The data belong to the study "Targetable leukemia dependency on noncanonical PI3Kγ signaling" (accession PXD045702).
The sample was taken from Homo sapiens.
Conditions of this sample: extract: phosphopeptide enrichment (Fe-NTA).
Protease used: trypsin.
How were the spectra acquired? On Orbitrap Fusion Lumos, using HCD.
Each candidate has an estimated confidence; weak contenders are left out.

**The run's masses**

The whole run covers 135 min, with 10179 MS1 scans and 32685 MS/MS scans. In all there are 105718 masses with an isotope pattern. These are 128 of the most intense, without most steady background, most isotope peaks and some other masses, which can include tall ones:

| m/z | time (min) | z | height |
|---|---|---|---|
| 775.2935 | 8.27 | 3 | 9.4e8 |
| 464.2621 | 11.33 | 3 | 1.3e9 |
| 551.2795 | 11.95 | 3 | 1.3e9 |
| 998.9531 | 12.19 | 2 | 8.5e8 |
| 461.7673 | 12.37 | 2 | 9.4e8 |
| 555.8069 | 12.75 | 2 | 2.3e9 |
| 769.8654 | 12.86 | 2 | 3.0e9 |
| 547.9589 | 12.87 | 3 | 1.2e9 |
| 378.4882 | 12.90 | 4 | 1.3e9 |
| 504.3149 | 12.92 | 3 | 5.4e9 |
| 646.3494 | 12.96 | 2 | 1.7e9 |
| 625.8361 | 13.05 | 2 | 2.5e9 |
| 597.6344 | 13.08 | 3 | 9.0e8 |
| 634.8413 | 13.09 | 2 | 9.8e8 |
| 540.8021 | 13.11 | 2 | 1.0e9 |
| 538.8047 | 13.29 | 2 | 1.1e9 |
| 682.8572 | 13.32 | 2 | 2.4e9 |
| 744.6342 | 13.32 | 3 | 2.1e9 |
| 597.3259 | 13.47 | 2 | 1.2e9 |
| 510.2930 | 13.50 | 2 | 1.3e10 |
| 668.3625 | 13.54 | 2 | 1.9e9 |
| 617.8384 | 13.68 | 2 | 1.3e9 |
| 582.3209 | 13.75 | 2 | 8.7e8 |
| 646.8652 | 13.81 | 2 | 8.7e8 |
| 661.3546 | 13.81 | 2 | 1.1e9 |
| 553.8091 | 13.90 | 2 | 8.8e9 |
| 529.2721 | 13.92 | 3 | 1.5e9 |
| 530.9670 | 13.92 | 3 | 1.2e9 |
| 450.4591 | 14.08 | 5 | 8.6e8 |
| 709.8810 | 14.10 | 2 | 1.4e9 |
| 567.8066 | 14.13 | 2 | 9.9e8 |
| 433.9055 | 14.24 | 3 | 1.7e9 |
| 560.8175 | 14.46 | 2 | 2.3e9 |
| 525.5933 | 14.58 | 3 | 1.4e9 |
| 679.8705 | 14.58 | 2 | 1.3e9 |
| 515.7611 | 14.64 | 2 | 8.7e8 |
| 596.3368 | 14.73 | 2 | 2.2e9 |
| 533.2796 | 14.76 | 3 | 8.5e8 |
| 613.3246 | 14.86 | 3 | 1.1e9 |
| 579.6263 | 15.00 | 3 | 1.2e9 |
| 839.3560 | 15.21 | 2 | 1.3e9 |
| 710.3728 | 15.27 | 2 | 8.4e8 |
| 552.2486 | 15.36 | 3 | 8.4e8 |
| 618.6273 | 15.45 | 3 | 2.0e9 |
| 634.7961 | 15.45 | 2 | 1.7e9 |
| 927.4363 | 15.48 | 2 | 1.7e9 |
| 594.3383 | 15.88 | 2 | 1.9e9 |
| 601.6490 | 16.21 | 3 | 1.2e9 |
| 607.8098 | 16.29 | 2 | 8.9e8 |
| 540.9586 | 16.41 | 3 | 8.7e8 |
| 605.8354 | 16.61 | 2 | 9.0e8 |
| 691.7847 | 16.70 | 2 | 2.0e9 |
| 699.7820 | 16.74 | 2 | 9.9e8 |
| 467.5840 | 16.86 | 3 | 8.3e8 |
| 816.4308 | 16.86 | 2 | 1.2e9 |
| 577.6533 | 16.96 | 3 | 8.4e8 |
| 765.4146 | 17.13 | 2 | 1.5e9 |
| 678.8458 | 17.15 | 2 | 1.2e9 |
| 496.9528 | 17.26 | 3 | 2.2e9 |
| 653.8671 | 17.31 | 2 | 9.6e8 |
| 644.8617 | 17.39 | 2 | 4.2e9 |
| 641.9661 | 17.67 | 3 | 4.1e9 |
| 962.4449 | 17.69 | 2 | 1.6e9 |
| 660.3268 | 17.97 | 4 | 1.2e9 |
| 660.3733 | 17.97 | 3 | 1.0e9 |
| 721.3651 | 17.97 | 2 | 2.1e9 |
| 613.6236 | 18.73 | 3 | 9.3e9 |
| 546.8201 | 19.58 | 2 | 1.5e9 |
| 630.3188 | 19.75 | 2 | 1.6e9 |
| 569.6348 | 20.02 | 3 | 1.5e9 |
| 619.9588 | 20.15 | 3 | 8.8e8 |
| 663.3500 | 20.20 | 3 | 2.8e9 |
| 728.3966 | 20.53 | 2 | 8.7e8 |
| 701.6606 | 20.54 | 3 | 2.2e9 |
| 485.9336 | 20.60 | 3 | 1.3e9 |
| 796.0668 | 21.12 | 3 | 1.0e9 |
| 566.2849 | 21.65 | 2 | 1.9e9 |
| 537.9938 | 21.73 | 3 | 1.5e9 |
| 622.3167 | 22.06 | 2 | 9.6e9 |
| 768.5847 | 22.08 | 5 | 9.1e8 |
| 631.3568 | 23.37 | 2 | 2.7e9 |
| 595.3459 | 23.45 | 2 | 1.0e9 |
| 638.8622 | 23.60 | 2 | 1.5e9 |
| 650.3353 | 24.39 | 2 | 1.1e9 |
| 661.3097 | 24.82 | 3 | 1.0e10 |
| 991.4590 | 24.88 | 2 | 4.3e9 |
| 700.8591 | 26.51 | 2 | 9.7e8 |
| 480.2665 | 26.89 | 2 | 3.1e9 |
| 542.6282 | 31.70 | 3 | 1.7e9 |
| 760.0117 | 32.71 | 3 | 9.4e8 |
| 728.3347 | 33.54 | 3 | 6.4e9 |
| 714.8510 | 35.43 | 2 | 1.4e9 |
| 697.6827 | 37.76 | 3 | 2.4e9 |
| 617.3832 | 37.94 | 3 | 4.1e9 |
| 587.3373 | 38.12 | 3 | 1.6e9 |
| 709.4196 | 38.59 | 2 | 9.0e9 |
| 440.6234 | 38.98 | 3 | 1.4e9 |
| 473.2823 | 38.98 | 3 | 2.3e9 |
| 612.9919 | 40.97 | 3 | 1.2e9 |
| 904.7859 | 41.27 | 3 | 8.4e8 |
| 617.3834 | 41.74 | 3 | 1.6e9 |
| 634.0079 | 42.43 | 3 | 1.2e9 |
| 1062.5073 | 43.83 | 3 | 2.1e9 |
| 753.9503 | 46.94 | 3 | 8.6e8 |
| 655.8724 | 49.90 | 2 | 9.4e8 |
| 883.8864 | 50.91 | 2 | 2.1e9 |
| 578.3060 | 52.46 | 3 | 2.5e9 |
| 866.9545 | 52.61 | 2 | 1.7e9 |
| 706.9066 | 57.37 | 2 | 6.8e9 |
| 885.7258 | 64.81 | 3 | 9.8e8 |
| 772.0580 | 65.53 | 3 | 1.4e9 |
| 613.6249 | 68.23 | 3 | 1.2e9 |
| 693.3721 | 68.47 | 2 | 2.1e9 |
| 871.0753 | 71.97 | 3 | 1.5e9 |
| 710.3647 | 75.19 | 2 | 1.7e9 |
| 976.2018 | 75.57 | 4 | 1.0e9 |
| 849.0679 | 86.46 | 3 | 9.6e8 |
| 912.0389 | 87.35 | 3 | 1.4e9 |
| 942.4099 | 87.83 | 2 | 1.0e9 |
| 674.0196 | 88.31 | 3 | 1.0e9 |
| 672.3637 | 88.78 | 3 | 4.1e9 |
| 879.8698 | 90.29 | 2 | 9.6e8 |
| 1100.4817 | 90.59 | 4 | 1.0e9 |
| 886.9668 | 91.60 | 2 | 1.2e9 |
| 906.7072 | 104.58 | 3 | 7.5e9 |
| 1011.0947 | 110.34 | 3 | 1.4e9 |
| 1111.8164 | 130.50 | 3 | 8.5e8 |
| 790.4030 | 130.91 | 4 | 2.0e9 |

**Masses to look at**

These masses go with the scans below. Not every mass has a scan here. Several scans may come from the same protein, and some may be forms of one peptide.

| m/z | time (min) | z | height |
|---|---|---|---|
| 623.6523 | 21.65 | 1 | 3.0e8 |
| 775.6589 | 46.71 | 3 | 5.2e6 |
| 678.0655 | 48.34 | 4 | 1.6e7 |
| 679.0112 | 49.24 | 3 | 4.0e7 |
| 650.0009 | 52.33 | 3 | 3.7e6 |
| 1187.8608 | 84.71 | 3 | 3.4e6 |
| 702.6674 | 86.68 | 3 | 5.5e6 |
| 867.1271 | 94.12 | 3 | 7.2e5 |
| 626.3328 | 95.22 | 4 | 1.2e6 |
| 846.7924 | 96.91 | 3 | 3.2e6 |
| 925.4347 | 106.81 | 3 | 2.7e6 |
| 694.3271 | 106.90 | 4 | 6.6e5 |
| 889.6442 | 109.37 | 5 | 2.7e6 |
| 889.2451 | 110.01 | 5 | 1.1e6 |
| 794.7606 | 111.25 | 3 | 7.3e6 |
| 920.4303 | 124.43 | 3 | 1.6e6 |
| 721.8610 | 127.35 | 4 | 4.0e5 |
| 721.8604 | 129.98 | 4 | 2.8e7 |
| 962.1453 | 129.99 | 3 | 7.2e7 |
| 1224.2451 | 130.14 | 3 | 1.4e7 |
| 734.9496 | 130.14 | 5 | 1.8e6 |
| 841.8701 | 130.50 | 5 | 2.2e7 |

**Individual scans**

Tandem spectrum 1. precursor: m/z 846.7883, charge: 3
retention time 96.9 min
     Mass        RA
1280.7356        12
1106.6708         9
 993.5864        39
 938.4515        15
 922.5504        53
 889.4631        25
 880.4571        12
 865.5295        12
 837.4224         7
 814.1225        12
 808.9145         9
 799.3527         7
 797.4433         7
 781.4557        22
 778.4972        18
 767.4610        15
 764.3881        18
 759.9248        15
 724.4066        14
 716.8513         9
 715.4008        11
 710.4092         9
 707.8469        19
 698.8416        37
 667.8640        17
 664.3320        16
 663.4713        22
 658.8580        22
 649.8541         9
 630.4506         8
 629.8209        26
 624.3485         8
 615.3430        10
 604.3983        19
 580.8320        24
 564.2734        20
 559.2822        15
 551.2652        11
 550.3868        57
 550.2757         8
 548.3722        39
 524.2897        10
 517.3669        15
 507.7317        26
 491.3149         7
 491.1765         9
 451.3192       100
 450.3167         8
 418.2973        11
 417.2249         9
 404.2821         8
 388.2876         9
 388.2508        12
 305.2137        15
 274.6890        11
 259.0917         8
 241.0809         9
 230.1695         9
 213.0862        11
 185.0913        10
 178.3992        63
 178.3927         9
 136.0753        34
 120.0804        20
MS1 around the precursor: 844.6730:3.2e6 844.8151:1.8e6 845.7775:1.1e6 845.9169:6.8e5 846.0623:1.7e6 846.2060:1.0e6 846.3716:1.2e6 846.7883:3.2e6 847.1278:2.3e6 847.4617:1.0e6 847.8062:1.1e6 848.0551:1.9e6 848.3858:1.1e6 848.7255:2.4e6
Annotation: 451.32 y1 | 550.39 y2 | 663.47 y3 | 778.50 y4 | 865.53 y5 | 922.55 y6 | 993.59 y7 | 1106.67 y8 | 1280.74 y10 | 629.82 b8^2+ | 716.85 b10^2+ | 808.91 b12^2+ | 837.42 b13^2+ | 938.45 b15^2+ | 417.22 b5-H3PO4^2+ | 507.73 b6-H2O^2+ | 524.29 b7-H3PO4^2+ | 564.27 b7-H2O^2+ | 580.83 b8-H3PO4^2+ | 624.35 b9-H3PO4^2+ | 664.33 b9-H2O^2+ | 667.86 b10-H3PO4^2+ | 707.85 b10-H2O^2+ | 724.41 b11-H3PO4^2+ | 764.39 b11-H2O^2+ | 759.92 b12-H3PO4^2+ | 889.46 b15-H3PO4^2+ | 305.21 tag ion
Sequences that fit:
1. (+304.21)-RSSS(+79.97)ETILSSLAGSDIVK(+304.21), probability 35%
2. (+304.21)-RSS(+79.97)SETILSSLAGSDIVK(+304.21), probability 30%
3. (+304.21)-RS(+79.97)SSETILSSLAGSDIVK(+304.21), probability 20%
4. (+304.21)-RSSSET(+79.97)ILSSLAGSDIVK(+304.21), probability 5%

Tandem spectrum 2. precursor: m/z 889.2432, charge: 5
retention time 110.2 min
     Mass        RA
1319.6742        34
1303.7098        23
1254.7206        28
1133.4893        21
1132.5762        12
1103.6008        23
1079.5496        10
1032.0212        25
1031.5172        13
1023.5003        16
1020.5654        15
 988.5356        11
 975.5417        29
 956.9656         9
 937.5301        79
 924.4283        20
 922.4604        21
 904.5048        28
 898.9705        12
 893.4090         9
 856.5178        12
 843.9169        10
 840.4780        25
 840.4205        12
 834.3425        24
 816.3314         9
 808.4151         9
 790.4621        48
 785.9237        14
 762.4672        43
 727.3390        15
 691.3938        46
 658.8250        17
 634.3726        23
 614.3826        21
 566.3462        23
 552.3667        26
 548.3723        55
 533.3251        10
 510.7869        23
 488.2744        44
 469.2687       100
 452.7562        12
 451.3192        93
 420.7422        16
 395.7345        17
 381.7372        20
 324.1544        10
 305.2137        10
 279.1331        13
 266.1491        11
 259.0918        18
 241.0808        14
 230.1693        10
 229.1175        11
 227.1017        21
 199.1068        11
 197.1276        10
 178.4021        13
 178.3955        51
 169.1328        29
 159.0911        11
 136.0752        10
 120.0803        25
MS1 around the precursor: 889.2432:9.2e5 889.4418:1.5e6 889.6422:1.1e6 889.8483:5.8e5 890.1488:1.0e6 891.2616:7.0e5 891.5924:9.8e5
Annotation: 451.32 y1 | 614.38 y2 | 840.48 y4 | 420.74 y4^2+ | 937.53 y5 | 469.27 y5^2+ | 658.83 y8^2+ | 843.92 y12^2+ | 956.97 y14^2+ | 533.33 b2 | 634.37 b3 | 691.39 b4 | 790.46 b5 | 904.50 b6 | 975.54 b7 | 1103.60 b8 | 1319.67 b10 | 1020.57 y6-H3PO4 | 510.79 y6-H3PO4^2+ | 762.47 a5 | 169.13 internal PV-CO | 197.13 internal PV | 199.11 internal PT | 227.10 internal EP | 324.15 internal PEP | 136.08 immonium Y | 159.09 immonium W | 305.21 tag ion
Sequences that fit:
1. (+304.21)-DLTGVNAQSEPVASGWELASVNPEPVSSPTT(+79.97)PPEYK(+304.21), probability 90%

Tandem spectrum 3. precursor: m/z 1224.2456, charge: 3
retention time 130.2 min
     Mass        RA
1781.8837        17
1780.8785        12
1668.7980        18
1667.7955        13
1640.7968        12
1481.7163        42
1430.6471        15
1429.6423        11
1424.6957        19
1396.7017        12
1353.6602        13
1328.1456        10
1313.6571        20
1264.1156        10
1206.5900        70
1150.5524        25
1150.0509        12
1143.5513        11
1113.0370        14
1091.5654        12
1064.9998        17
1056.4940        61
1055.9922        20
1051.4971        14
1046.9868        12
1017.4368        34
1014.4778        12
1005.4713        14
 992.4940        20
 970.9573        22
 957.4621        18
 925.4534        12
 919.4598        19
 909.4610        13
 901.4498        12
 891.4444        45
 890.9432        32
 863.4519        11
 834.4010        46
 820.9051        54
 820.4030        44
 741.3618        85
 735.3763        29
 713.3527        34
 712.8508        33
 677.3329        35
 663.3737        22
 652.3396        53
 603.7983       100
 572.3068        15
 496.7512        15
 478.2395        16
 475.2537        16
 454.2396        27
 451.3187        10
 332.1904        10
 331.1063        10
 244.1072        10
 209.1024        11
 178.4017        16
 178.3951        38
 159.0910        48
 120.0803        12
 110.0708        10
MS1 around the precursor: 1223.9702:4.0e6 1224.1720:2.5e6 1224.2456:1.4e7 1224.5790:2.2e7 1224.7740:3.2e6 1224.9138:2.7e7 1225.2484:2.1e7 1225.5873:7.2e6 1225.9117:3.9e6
Annotation: 454.24 y5 | 652.34 y7 | 1017.44 y10 | 1429.64 y14 | 663.37 b3 | 332.19 b3^2+ | 863.45 b5 | 992.49 b6 | 496.75 b6^2+ | 1091.57 b7 | 1206.59 b8 | 603.80 b8^2+ | 1353.66 b9 | 677.33 b9^2+ | 1424.70 b10 | 712.85 b10^2+ | 1481.72 b11 | 741.36 b11^2+ | 1667.80 b12 | 834.40 b12^2+ | 1780.88 b13 | 890.94 b13^2+ | 970.96 b14^2+ | 1014.48 b15^2+ | 1065.00 b16^2+ | 1150.05 b18^2+ | 735.38 y8-H3PO4 | 919.46 y10-H3PO4 | 1005.47 b15-H2O^2+ | 1055.99 b16-H2O^2+ | 1056.49 b16-NH3^2+ | 1113.04 b17-NH3^2+ | 1396.70 a10 | 209.10 internal HA | 244.11 internal GW | 478.24 internal PTHAA | 110.07 immonium H | 120.08 immonium F | 159.09 immonium W | 713.35 b10^2+ iso1 | 891.44 b13^2+ iso1 | 1150.55 b18^2+ iso1 | 1430.65 y14 iso1 | 1668.80 b12 iso1 | 1781.88 b13 iso1
Sequences that fit:
1. (+304.21)-RSDAEEVDFAGWLC(+57.02)STIGLNQPST(+79.97)PTHAAGV, probability 90%
2. (+304.21)-RSDAEEVDFAGWLC(+57.02)STIGLNQPS(+79.97)TPTHAAGV, probability 5%

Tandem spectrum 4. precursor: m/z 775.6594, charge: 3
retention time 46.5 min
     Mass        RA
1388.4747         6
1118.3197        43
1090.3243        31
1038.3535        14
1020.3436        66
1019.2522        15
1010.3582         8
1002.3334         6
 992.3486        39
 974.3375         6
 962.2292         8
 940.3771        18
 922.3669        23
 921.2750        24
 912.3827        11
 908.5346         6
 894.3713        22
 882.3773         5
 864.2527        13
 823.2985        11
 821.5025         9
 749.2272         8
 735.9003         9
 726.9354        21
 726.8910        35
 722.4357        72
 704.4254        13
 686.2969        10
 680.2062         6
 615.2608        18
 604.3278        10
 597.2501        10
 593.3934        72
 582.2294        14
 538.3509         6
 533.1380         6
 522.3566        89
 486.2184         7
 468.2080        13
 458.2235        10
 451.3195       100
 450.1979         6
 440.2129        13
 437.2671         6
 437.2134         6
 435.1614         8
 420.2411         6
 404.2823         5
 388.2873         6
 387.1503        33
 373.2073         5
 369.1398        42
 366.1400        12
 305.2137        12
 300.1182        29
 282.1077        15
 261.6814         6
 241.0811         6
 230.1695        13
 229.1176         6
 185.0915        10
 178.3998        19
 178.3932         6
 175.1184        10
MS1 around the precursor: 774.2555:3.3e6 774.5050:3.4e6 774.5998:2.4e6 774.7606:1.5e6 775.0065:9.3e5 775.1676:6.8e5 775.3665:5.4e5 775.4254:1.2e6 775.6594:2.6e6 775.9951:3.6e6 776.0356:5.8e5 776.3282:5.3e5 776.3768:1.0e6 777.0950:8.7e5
Annotation: 451.32 y1 | 522.36 y2 | 261.68 y2^2+ | 593.39 y3 | 722.44 y4 | 821.50 y5 | 908.53 y6 | 604.33 y9^2+ | 366.14 b3 | 533.14 b4 | 680.21 b5 | 962.23 b7 | 1019.25 b8 | 1118.32 b9 | 704.43 y4-H2O | 435.16 b4-H3PO4 | 582.23 b5-H3PO4 | 749.23 b6-H3PO4 | 864.25 b7-H3PO4 | 921.28 b8-H3PO4 | 1020.34 b9-H3PO4 | 1090.32 a9 | 185.09 internal PS | 229.12 internal VE | 282.11 internal PSD-H2O | 300.12 internal PSD | 387.15 internal PSDS | 486.22 internal PSDSV | 615.26 internal PSDSVE | 305.21 tag ion
Sequences that fit:
1. (+42.01)-ADHS(+79.97)FS(+79.97)DGVPSDSVEAAK(+304.21), probability 99%

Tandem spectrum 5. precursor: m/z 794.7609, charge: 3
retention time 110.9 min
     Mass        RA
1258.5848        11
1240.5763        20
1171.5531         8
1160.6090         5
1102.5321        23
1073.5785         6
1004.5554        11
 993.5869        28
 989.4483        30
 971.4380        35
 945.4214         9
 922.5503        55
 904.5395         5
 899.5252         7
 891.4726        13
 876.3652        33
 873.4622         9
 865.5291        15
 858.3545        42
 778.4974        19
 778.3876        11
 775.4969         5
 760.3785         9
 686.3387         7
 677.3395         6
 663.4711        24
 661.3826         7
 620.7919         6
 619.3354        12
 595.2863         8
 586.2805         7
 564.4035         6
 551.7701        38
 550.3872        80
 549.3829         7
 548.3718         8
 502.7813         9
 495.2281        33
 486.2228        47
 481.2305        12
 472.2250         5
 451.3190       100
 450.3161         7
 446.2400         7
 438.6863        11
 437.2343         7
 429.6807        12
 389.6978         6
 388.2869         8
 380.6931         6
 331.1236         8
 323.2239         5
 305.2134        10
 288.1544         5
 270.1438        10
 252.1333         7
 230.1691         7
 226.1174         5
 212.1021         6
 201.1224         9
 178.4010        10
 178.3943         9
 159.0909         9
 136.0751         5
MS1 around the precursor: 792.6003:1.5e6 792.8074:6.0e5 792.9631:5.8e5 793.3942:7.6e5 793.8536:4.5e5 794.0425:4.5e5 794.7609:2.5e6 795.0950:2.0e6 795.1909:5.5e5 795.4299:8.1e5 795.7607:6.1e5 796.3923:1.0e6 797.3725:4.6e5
Annotation: 451.32 y1 | 550.39 y2 | 663.47 y3 | 778.50 y4 | 865.53 y5 | 922.55 y6 | 993.59 y7 | 876.37 b5 | 989.45 b6 | 1102.53 b7 | 904.54 y6-H2O | 677.34 b4-H3PO4 | 778.39 b5-H3PO4 | 858.35 b5-H2O | 891.47 b6-H3PO4 | 971.44 b6-H2O | 1004.56 b7-H3PO4 | 1171.55 b8-H2O | 1258.58 b9-H2O | 201.12 internal LS | 270.14 internal LSS-H2O | 288.15 internal LSS | 331.12 internal AGSD | 305.21 tag ion
Sequences that fit:
1. (+304.21)-SSS(+79.97)ETILSSLAGSDIVK(+304.21), probability 40%
2. (+304.21)-SS(+79.97)SETILSSLAGSDIVK(+304.21), probability 30%
3. (+304.21)-S(+79.97)SSETILSSLAGSDIVK(+304.21), probability 25%

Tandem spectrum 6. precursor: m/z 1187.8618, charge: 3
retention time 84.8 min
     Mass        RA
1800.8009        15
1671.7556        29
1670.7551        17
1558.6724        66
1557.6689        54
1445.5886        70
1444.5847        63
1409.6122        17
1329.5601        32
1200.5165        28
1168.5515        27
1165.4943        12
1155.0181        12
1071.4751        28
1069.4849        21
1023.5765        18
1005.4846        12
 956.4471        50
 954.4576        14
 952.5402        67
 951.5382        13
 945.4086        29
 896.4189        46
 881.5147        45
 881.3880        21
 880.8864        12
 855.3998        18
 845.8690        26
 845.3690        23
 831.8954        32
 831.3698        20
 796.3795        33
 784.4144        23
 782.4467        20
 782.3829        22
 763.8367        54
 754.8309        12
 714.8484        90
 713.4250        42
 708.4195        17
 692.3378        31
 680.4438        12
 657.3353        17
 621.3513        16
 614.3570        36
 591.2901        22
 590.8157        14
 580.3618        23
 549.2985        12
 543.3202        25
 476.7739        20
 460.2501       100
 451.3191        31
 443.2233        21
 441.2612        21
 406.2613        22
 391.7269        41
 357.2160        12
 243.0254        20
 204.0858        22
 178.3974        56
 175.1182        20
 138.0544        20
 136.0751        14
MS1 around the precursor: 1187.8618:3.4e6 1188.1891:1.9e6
Annotation: 175.12 y1 | 460.25 y4 | 591.29 y5 | 692.34 y6 | 855.40 y7 | 956.45 y8 | 1071.48 y9 | 1200.52 y10 | 1329.56 y11 | 1444.58 y12 | 1557.67 y13 | 1670.76 y14 | 406.26 b1 | 543.32 b2 | 614.36 b3 | 713.43 b4 | 357.22 b4^2+ | 763.84 b11^2+ | 845.37 b12^2+ | 880.89 b13^2+ | 945.41 b14^2+ | 443.22 y4-NH3 | 782.45 b5-H3PO4 | 391.73 b5-H3PO4^2+ | 881.51 b6-H3PO4 | 441.26 b6-H3PO4^2+ | 549.30 b8-H3PO4^2+ | 657.34 b10-H3PO4^2+ | 714.85 b11-H3PO4^2+ | 754.83 b11-H2O^2+ | 796.38 b12-H3PO4^2+ | 831.90 b13-H3PO4^2+ | 896.42 b14-H3PO4^2+ | 136.08 immonium Y | 845.87 b12^2+ iso1 | 881.39 b13^2+ iso1 | 1445.59 y12 iso1 | 1558.67 y13 iso1 | 1671.76 y14 iso1
Sequences that fit:
1. (+304.21)-THAVS(+79.97)VSETDDYAEIIDEEDTYTMPSTR at M+2, probability 99%

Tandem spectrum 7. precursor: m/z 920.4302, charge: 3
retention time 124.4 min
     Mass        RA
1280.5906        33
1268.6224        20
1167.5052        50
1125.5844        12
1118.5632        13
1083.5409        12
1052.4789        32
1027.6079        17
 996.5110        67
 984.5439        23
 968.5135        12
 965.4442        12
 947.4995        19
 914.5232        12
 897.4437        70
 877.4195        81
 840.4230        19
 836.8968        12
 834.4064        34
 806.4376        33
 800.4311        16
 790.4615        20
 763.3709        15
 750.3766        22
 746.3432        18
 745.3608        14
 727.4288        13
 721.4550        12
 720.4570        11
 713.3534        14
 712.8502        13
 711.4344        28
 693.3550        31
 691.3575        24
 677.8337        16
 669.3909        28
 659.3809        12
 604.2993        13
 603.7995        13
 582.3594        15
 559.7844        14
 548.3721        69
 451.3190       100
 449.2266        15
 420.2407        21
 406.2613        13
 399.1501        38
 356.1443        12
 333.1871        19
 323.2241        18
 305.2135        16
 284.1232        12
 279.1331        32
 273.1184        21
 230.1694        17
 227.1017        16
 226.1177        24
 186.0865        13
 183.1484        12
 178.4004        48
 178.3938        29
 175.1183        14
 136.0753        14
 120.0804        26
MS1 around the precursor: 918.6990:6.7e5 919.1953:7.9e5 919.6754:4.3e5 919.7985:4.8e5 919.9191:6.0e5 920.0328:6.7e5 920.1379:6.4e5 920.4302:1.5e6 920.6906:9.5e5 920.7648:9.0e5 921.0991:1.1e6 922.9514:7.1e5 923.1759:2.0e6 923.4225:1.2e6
Annotation: 175.12 y1 | 333.19 y3 | 693.36 b3 | 840.42 b4 | 897.44 b5 | 996.51 b6 | 1083.54 b7 | 1268.62 b9 | 763.37 y7-H2O | 834.41 y8-H2O | 965.44 y9-H2O | 1052.48 y10-H3PO4 | 1167.51 y11-H3PO4 | 1280.59 y12-H3PO4 | 968.51 a6 | 273.12 internal SGQ | 120.08 immonium F | 305.21 tag ion
Sequences that fit:
1. (+304.21)-LC(+57.02)DFGVSGQLIDS(+79.97)MAN(+0.98)SFVGTR, probability 80%
2. another sequence or form, probability 20%

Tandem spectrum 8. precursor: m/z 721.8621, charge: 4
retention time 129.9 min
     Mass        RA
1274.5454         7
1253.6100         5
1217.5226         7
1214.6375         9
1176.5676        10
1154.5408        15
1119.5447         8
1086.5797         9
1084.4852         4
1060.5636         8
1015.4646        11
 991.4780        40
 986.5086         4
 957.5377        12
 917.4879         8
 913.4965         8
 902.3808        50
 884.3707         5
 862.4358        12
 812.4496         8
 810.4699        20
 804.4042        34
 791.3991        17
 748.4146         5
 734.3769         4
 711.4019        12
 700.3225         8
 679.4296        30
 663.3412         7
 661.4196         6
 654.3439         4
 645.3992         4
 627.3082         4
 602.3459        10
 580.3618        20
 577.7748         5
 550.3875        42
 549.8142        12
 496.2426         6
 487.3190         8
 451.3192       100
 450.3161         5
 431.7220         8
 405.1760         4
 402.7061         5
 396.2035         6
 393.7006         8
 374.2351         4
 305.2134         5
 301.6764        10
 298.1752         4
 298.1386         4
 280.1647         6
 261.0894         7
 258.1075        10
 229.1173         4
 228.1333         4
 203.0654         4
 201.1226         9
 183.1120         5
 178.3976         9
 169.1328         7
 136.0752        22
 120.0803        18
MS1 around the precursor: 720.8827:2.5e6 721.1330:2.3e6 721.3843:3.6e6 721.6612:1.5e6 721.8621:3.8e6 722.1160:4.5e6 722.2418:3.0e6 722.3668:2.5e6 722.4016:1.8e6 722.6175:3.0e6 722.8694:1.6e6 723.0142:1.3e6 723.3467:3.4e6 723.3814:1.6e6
Annotation: 451.32 y1 | 550.39 y2 | 679.43 y3 | 810.47 y4 | 957.54 y5 | 1086.58 y6 | 1214.64 y7 | 700.32 b3 | 902.38 b5 | 1015.46 b6 | 1217.52 b8 | 1274.55 b9 | 661.42 y3-H2O | 748.41 y10-H2O^2+ | 487.32 b2-H3PO4 | 602.35 b3-H3PO4 | 804.40 b5-H3PO4 | 884.37 b5-H2O | 917.49 b6-H3PO4 | 1084.49 b7-H2O | 1119.54 b8-H3PO4 | 1176.57 b9-H3PO4 | 183.11 internal LS-H2O | 201.12 internal LS | 203.07 internal DS | 228.13 internal VQ | 229.12 internal LD | 258.11 internal QE | 261.09 internal ME | 280.16 internal PVT-H2O | 298.18 internal PVT | 405.18 internal QEF | 654.34 internal PVTVQE | 120.08 immonium F | 305.21 tag ion
Sequences that fit:
1. (+304.21)-S(+79.97)LDSDLSDGPVTVQEFMEVK(+304.21), probability 99%

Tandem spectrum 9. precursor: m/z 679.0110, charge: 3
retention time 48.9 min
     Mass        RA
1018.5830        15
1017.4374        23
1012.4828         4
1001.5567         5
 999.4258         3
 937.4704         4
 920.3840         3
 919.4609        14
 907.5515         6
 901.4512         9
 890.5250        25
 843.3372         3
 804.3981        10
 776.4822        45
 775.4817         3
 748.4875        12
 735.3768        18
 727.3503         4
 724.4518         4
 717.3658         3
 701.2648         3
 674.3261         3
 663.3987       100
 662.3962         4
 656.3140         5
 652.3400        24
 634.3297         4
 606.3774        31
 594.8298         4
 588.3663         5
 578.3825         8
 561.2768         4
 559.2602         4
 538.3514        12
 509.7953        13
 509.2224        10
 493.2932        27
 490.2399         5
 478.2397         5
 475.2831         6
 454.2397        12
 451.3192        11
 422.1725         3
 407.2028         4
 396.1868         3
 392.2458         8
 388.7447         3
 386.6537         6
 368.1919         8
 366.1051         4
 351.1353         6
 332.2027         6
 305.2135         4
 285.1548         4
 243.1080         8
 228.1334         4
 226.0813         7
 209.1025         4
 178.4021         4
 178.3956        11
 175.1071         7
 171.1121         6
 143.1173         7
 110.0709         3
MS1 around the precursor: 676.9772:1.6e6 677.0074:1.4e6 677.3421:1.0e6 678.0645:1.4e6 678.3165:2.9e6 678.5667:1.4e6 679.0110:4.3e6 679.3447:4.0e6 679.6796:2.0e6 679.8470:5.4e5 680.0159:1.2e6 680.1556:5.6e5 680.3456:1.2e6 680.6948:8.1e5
Compared with scan 3, the neutral mass is about 1635.70 Da lighter. Recurring here: that scan's y5, y7 and y10.
Annotation: 175.11 y2 | 454.24 y5 | 652.34 y7 | 920.38 y9 | 1017.44 y10 | 509.22 y10^2+ | 392.25 b1 | 493.29 b2 | 606.38 b3 | 663.40 b4 | 776.48 b5 | 890.53 b6 | 1018.58 b7 | 228.13 y3-H2O | 634.33 y7-H2O | 735.38 y8-H3PO4 | 368.19 y8-H3PO4^2+ | 919.46 y10-H3PO4 | 999.43 y10-H2O | 475.28 b2-H2O | 588.37 b3-H2O | 1001.56 b7-NH3 | 578.38 a3 | 748.49 a5 | 143.12 internal IG-CO | 171.11 internal IG | 209.10 internal HA | 243.11 internal NQ | 285.15 internal GLN | 366.11 internal PST(+79.97) | 407.20 internal PTHA | 478.24 internal PTHAA | 701.26 internal PST(+79.97)PTH | 110.07 immonium H | 305.21 tag ion
Sequences that fit:
1. (+304.21)-STIGLNQPST(+79.97)PTHAAGV, probability 95%

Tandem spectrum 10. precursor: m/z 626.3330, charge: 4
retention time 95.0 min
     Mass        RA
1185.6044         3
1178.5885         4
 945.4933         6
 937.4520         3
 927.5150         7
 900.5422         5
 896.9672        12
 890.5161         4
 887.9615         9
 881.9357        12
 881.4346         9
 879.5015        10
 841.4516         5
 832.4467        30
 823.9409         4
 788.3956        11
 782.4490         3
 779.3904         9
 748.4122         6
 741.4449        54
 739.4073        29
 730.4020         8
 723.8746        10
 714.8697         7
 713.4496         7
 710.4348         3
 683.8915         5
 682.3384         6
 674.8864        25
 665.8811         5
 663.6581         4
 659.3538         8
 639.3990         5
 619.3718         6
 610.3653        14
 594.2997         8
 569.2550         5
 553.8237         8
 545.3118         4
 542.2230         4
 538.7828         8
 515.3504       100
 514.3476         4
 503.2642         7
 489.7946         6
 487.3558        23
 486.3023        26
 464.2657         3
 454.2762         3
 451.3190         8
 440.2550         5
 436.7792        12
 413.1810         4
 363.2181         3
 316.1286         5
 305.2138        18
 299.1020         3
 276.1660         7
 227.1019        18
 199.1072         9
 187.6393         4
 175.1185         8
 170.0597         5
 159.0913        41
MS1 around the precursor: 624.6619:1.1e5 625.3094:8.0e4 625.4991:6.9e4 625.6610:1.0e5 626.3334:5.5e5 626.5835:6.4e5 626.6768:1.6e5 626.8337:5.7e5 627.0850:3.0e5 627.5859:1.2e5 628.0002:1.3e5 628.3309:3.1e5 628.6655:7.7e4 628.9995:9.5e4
Annotation: 175.12 y1 | 276.17 y2 | 486.30 y4 | 503.26 y8^2+ | 538.78 y9^2+ | 659.35 y11^2+ | 723.87 y12^2+ | 788.40 y13^2+ | 881.43 y14^2+ | 515.35 b2 | 741.44 b4 | 927.52 b5 | 1185.60 b7 | 454.28 y8-H3PO4^2+ | 489.79 y9-H3PO4^2+ | 553.82 y10-H3PO4^2+ | 594.30 y10-NH3^2+ | 610.37 y11-H3PO4^2+ | 674.89 y12-H3PO4^2+ | 714.87 y12-H2O^2+ | 739.41 y13-H3PO4^2+ | 779.39 y13-H2O^2+ | 832.45 y14-H3PO4^2+ | 896.97 y15-H3PO4^2+ | 937.45 y15-NH3^2+ | 945.49 y16-H3PO4^2+ | 487.36 a2 | 713.45 a4 | 199.11 internal PE-CO | 227.10 internal PE | 316.13 internal EW | 413.18 internal PEW | 542.22 internal PEWE | 159.09 immonium W | 305.21 tag ion | 881.94 y14^2+ iso1
Sequences that fit:
1. (+304.21)-PLPEWEELQAPVRS(+79.97)PITR, probability 99%

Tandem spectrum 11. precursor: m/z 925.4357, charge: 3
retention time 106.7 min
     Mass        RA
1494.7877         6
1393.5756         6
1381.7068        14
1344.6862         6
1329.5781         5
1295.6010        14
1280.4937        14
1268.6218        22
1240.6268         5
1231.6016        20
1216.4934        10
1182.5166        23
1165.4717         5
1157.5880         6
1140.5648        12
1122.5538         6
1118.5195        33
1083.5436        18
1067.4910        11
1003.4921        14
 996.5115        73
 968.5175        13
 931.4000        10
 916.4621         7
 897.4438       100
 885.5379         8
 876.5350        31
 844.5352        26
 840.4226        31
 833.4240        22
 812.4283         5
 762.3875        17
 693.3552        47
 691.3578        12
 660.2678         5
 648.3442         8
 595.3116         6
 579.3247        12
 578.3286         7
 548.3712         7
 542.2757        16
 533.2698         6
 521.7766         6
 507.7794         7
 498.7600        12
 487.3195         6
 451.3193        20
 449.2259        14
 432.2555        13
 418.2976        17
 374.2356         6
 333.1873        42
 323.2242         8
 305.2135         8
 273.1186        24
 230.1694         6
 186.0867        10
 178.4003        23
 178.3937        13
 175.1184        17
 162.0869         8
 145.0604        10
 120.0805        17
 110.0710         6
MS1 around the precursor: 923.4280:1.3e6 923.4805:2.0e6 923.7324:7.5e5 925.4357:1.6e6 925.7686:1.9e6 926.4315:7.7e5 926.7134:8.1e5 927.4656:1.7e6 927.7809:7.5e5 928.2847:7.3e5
Annotation: 175.12 y1 | 333.19 y3 | 432.26 y4 | 579.32 y5 | 931.40 y8 | 1165.47 y10 | 1280.49 y11 | 1393.58 y12 | 418.30 b1 | 578.33 b2 | 693.36 b3 | 840.42 b4 | 897.44 b5 | 996.51 b6 | 1083.54 b7 | 1140.56 b8 | 1268.62 b9 | 1381.71 b10 | 1494.79 b11 | 648.34 y6-H3PO4 | 762.39 y7-H3PO4 | 833.42 y8-H3PO4 | 1067.49 y10-H3PO4 | 1182.52 y11-H3PO4 | 1216.49 y11-CH4SO | 1295.60 y12-H3PO4 | 1329.58 y12-CH4SO | 1122.55 b8-H2O | 812.43 a4 | 968.52 a6 | 1240.63 a9 | 145.06 internal SG | 186.09 internal GQ | 273.12 internal SGQ | 120.08 immonium F | 305.21 tag ion
Sequences that fit:
1. (+304.21)-LC(+57.02)DFGVSGQLIDSM(+15.99)ANS(+79.97)FVGTR, probability 99%

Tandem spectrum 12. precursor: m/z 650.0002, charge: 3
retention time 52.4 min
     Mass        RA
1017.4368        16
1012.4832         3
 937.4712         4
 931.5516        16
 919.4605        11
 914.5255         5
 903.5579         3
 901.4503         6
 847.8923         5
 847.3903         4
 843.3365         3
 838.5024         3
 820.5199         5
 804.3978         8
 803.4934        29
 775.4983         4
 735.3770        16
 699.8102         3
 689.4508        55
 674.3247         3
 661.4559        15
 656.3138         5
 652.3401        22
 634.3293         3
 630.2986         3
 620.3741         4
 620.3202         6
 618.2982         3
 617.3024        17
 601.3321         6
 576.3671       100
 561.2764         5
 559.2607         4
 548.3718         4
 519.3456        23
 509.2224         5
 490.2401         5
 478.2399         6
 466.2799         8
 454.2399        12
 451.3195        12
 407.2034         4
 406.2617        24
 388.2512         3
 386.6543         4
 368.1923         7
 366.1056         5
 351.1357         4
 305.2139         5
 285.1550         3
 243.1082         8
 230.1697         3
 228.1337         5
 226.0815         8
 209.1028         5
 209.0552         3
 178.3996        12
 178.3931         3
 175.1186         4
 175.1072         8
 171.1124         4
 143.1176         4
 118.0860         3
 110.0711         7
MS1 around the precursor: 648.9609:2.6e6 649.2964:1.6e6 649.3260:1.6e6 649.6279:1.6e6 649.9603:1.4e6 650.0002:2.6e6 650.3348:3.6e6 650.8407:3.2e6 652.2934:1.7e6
Compared with scan 9, this peptide measures about 87.03 Da lighter. Recurring here: that scan's y2, y5, y7, y10 and y10^2+. Shifted by that mass: that scan's b2 to 406.26 (b1 here), b3 to 519.35 (b2 here), b4 to 576.37 (b3 here), b5 to 689.45 (b4 here), b6 to 803.49 (b5 here).
Annotation: 118.09 y1 | 175.11 y2 | 454.24 y5 | 652.34 y7 | 1017.44 y10 | 509.22 y10^2+ | 406.26 b1 | 519.35 b2 | 576.37 b3 | 689.45 b4 | 803.49 b5 | 931.55 b6 | 228.13 y3-H2O | 634.33 y7-H2O | 735.38 y8-H3PO4 | 368.19 y8-H3PO4^2+ | 919.46 y10-H3PO4 | 914.53 b6-NH3 | 548.37 a3 | 661.46 a4 | 775.50 a5 | 903.56 a6 | 143.12 internal IG-CO | 171.11 internal IG | 209.10 internal HA | 243.11 internal NQ | 285.16 internal GLN | 366.11 internal PST(+79.97) | 407.20 internal PTHA | 478.24 internal PTHAA | 110.07 immonium H | 305.21 tag ion
Sequences that fit:
1. (+304.21)-TIGLNQPST(+79.97)PTHAAGV, probability 95%

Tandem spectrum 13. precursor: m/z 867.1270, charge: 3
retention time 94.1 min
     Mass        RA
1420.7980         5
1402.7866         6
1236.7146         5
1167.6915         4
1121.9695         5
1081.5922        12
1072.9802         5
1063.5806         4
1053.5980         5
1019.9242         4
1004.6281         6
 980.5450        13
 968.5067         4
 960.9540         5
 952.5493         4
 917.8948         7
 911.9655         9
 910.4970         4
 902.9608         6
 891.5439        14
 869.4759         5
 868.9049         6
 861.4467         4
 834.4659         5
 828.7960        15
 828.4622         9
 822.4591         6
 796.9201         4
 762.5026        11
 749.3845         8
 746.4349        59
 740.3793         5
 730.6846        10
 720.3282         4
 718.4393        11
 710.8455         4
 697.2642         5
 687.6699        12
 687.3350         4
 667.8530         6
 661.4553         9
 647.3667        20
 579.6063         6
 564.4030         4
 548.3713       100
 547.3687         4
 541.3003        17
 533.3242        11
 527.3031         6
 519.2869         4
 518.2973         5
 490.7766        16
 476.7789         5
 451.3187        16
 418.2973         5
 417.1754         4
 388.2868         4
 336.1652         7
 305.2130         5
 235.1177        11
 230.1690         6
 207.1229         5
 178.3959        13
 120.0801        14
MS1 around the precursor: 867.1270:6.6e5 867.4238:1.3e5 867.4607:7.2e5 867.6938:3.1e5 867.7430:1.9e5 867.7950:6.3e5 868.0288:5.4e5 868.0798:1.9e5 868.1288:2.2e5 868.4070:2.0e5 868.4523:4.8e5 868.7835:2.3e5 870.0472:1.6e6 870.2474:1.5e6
Annotation: 451.32 y1 | 548.37 y2 | 661.46 y3 | 762.50 y4 | 891.54 y5 | 1004.63 y6 | 1167.69 y7 | 418.30 b1 | 533.32 b2 | 647.37 b3 | 746.43 b4 | 980.55 b6 | 490.78 b6^2+ | 1081.59 b7 | 541.30 b7^2+ | 1236.71 y8-H2O | 1420.80 y10-H3PO4 | 1063.58 b7-H2O | 667.85 b10-H3PO4^2+ | 749.38 b11-H3PO4^2+ | 960.95 b14-H2O^2+ | 718.44 a4 | 952.55 a6 | 1053.60 a7 | 834.47 precursor-H3PO4^3+ | 861.45 precursor-NH3^3+ | 207.12 internal PH-CO | 235.12 internal PH | 336.17 internal PHT | 305.21 tag ion
Sequences that fit:
1. (+304.21)-LDNVPHTPS(+79.97)SYIETLPK(+304.21), probability 65%
2. (+304.21)-LDNVPHTPSS(+79.97)YIETLPK(+304.21), probability 35%

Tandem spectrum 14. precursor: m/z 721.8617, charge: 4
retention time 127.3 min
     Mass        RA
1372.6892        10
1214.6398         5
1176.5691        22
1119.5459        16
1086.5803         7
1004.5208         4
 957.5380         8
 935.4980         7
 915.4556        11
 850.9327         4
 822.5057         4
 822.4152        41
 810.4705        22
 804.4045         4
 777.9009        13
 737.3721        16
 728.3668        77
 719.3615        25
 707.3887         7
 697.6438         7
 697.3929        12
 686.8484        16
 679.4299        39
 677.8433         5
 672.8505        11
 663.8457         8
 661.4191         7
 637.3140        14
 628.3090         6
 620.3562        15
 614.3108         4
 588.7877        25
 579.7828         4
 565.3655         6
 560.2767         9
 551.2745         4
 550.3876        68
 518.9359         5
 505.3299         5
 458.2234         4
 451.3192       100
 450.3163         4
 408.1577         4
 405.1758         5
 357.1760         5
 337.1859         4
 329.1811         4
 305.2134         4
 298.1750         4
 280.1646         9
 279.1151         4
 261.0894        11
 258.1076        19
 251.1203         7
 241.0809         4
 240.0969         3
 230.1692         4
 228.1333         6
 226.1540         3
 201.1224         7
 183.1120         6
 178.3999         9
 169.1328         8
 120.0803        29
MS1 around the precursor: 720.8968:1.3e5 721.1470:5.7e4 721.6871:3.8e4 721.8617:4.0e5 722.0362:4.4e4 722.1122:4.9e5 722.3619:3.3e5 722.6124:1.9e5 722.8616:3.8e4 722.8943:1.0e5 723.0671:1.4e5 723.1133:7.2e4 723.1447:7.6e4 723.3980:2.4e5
The same precursor as scan 8, but 3 min earlier. A modification may sit on another residue here, which would move the fragments between the two sites. Shared peaks include scan 8's y1, y2, y3, y4, y5, y6 and y7.
Annotation: 451.32 y1 | 550.39 y2 | 679.43 y3 | 810.47 y4 | 957.54 y5 | 1086.58 y6 | 1214.64 y7 | 505.33 b2 | 620.36 b3 | 707.39 b4 | 822.42 b5 | 935.50 b6 | 661.42 y3-H2O | 804.40 b5-H2O | 1004.52 b7-H3PO4 | 1119.55 b8-H3PO4 | 1176.57 b9-H3PO4 | 1372.69 b11-H3PO4 | 183.11 internal VT-H2O | 201.12 internal VT | 228.13 internal VQ | 240.10 internal QE-H2O | 251.12 internal FM-CO | 258.11 internal QE | 261.09 internal ME | 279.12 internal FM | 280.16 internal PVT-H2O | 298.18 internal PVT | 329.18 internal TVQ | 357.18 internal VQE | 405.18 internal QEF | 408.16 internal EFM | 458.22 internal TVQE | 120.08 immonium F | 305.21 tag ion
Sequences that fit:
1. (+304.21)-SLDSDLS(+79.97)DGPVTVQEFMEVK(+304.21), probability 99%

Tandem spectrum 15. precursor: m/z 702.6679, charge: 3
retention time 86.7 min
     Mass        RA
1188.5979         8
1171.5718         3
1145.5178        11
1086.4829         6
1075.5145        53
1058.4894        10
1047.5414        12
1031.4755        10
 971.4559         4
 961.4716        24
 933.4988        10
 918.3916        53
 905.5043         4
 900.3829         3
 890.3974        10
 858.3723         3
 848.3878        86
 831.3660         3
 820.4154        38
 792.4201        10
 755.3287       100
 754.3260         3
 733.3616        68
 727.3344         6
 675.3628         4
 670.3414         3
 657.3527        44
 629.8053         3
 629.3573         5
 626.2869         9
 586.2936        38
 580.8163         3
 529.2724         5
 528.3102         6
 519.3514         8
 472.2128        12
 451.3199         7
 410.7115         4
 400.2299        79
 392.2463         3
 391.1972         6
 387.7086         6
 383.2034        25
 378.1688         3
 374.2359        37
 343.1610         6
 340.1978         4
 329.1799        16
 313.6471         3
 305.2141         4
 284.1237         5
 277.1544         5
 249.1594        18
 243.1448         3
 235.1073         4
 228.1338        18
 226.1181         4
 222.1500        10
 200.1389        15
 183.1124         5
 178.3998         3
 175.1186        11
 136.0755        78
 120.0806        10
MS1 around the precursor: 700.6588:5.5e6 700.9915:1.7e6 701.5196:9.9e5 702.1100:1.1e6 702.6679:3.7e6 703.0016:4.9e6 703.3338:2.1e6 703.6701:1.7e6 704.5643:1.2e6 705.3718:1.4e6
Annotation: 175.12 y1 | 400.23 y4 | 529.27 y5 | 586.29 y6 | 733.36 y7 | 848.39 y8 | 961.47 y9 | 1075.51 y10 | 1188.60 y11 | 472.21 b1 | 626.29 b3 | 755.33 b4 | 918.39 b5 | 1031.48 b6 | 1145.52 b7 | 383.20 y4-NH3 | 831.37 y8-NH3 | 1058.49 y10-NH3 | 1171.57 y11-NH3 | 528.31 b3-H3PO4 | 657.35 b4-H3PO4 | 820.42 b5-H3PO4 | 900.38 b5-H2O | 933.50 b6-H3PO4 | 1047.54 b7-H3PO4 | 727.33 a4 | 890.40 a5 | 200.14 internal IN-CO | 226.12 internal PGA | 228.13 internal IN | 249.16 internal YI-CO | 277.15 internal YI | 284.12 internal PGE | 343.16 internal NID | 391.20 internal YIN | 120.08 immonium F | 136.08 immonium Y | 305.21 tag ion
Sequences that fit:
1. (+304.21)-S(+79.97)PGEYINIDFGEPGAR, probability 99%

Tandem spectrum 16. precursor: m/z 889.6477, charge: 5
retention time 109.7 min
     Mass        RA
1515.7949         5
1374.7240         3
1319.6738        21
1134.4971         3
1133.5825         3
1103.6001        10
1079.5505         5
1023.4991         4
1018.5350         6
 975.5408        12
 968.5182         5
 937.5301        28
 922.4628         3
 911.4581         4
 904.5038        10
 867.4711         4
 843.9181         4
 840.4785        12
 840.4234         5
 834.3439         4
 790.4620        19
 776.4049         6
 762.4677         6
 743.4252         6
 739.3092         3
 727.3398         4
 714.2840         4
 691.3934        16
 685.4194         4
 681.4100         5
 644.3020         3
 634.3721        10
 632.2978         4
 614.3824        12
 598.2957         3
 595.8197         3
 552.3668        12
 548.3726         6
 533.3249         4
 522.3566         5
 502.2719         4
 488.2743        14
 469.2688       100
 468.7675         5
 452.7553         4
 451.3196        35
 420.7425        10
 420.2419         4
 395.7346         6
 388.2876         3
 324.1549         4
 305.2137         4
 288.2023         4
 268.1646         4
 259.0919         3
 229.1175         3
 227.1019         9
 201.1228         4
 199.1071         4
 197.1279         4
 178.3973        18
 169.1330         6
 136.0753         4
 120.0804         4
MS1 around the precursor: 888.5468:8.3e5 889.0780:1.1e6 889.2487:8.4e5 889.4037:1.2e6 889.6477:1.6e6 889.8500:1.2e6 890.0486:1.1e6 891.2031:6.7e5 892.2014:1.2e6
Annotation: 451.32 y1 | 614.38 y2 | 743.43 y3 | 840.48 y4 | 420.74 y4^2+ | 937.53 y5 | 469.27 y5^2+ | 843.92 y12^2+ | 420.24 b1 | 533.32 b2 | 634.37 b3 | 691.39 b4 | 790.46 b5 | 904.50 b6 | 975.54 b7 | 1103.60 b8 | 1319.67 b10 | 1515.79 b12 | 762.47 a5 | 169.13 internal PV-CO | 197.13 internal PV | 199.11 internal PT | 227.10 internal EP | 268.16 internal PVA | 324.15 internal PEP | 598.30 internal PVASGW | 136.08 immonium Y | 305.21 tag ion
Sequences that fit:
1. (+304.21)-DLTGVNAQSEPVASGWELASVNPEPVSS(+79.97)PTTPPEYK(+304.21) at M+2, probability 55%
2. (+304.21)-DLTGVNAQSEPVASGWELASVNPEPVS(+79.97)SPTTPPEYK(+304.21) at M+2, probability 15%
3. (+304.21)-DLTGVNAQSEPVASGWELASVNPEPVSSPTT(+79.97)PPEYK(+304.21) at M+2, probability 10%
4. another sequence or form, probability 20%

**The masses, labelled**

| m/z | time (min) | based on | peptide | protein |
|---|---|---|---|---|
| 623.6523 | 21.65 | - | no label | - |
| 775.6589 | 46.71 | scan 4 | (+42.01)-ADHS(+79.97)FS(+79.97)DGVPSDSVEAAK(+304.21) | NAP1L4 |
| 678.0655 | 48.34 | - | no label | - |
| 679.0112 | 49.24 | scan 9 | (+304.21)-STIGLNQPST(+79.97)PTHAAGV | MAP2K1 |
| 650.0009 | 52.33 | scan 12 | (+304.21)-TIGLNQPST(+79.97)PTHAAGV | MAP2K1 |
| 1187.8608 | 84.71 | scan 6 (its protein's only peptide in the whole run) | (+304.21)-THAVS(+79.97)VSETDDYAEIIDEEDTYTMPSTR at M+2 | PTK2 (rests on one peptide) |
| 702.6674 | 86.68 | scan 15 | (+304.21)-S(+79.97)PGEYINIDFGEPGAR | IRS2 |
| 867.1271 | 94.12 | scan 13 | (+304.21)-LDNVPHTPS(+79.97)SYIETLPK(+304.21) (site uncertain) | NAP1L4 |
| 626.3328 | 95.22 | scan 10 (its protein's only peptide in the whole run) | (+304.21)-PLPEWEELQAPVRS(+79.97)PITR | GAB1 (rests on one peptide) |
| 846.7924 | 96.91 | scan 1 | (+304.21)-RSSS(+79.97)ETILSSLAGSDIVK(+304.21) (site uncertain) | CDR2 |
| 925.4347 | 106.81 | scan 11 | (+304.21)-LC(+57.02)DFGVSGQLIDSM(+15.99)ANS(+79.97)FVGTR | MAP2K1 (or a close relative) |
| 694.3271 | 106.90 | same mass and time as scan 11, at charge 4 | (+304.21)-LC(+57.02)DFGVSGQLIDSM(+15.99)ANS(+79.97)FVGTR | MAP2K1 (or a close relative) |
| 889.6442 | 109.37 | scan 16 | (+304.21)-DLTGVNAQSEPVASGWELASVNPEPVSS(+79.97)PTTPPEYK(+304.21) at M+2 (uncertain) | CDR2, if the peptide is right |
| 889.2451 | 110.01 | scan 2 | (+304.21)-DLTGVNAQSEPVASGWELASVNPEPVSSPTT(+79.97)PPEYK(+304.21) | CDR2 |
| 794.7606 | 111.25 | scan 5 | (+304.21)-SSS(+79.97)ETILSSLAGSDIVK(+304.21) (site uncertain) | CDR2 |
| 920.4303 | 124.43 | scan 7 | (+304.21)-LC(+57.02)DFGVSGQLIDS(+79.97)MAN(+0.98)SFVGTR (uncertain) | MAP2K1 (or a close relative), if the peptide is right |
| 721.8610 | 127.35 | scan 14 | (+304.21)-SLDSDLS(+79.97)DGPVTVQEFMEVK(+304.21) | GIT2 |
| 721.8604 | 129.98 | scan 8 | (+304.21)-S(+79.97)LDSDLSDGPVTVQEFMEVK(+304.21) | GIT2 |
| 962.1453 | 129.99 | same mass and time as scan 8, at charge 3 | (+304.21)-S(+79.97)LDSDLSDGPVTVQEFMEVK(+304.21) | GIT2 |
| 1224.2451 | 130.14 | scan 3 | (+304.21)-RSDAEEVDFAGWLC(+57.02)STIGLNQPST(+79.97)PTHAAGV (site uncertain) | MAP2K1 |
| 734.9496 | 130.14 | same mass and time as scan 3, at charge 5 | (+304.21)-RSDAEEVDFAGWLC(+57.02)STIGLNQPST(+79.97)PTHAAGV (site uncertain) | MAP2K1 |
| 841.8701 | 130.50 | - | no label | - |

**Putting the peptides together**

- Scans 1, 2 and 5: 3 peptides of Cerebellar degeneration-related protein 2 (CDR2, Q01850). These scans cover residues 308-325 and 388-423 of its 454 residues. Scan 16 may belong here too.
- Scans 3, 9, 11 and 12: 4 peptides of Dual specificity mitogen-activated protein kinase kinase 1 (MAP2K1, Q02750). These scans cover residues 206-227 and 363-393 of its 393 residues. 1 of the peptides could also come from a close relative. Scan 7 may belong here too.
- Scans 4 and 13: 2 peptides of Nucleosome assembly protein 1-like 4 (NAP1L4, Q99733). These scans cover residues 2-19 and 45-61 of its 375 residues.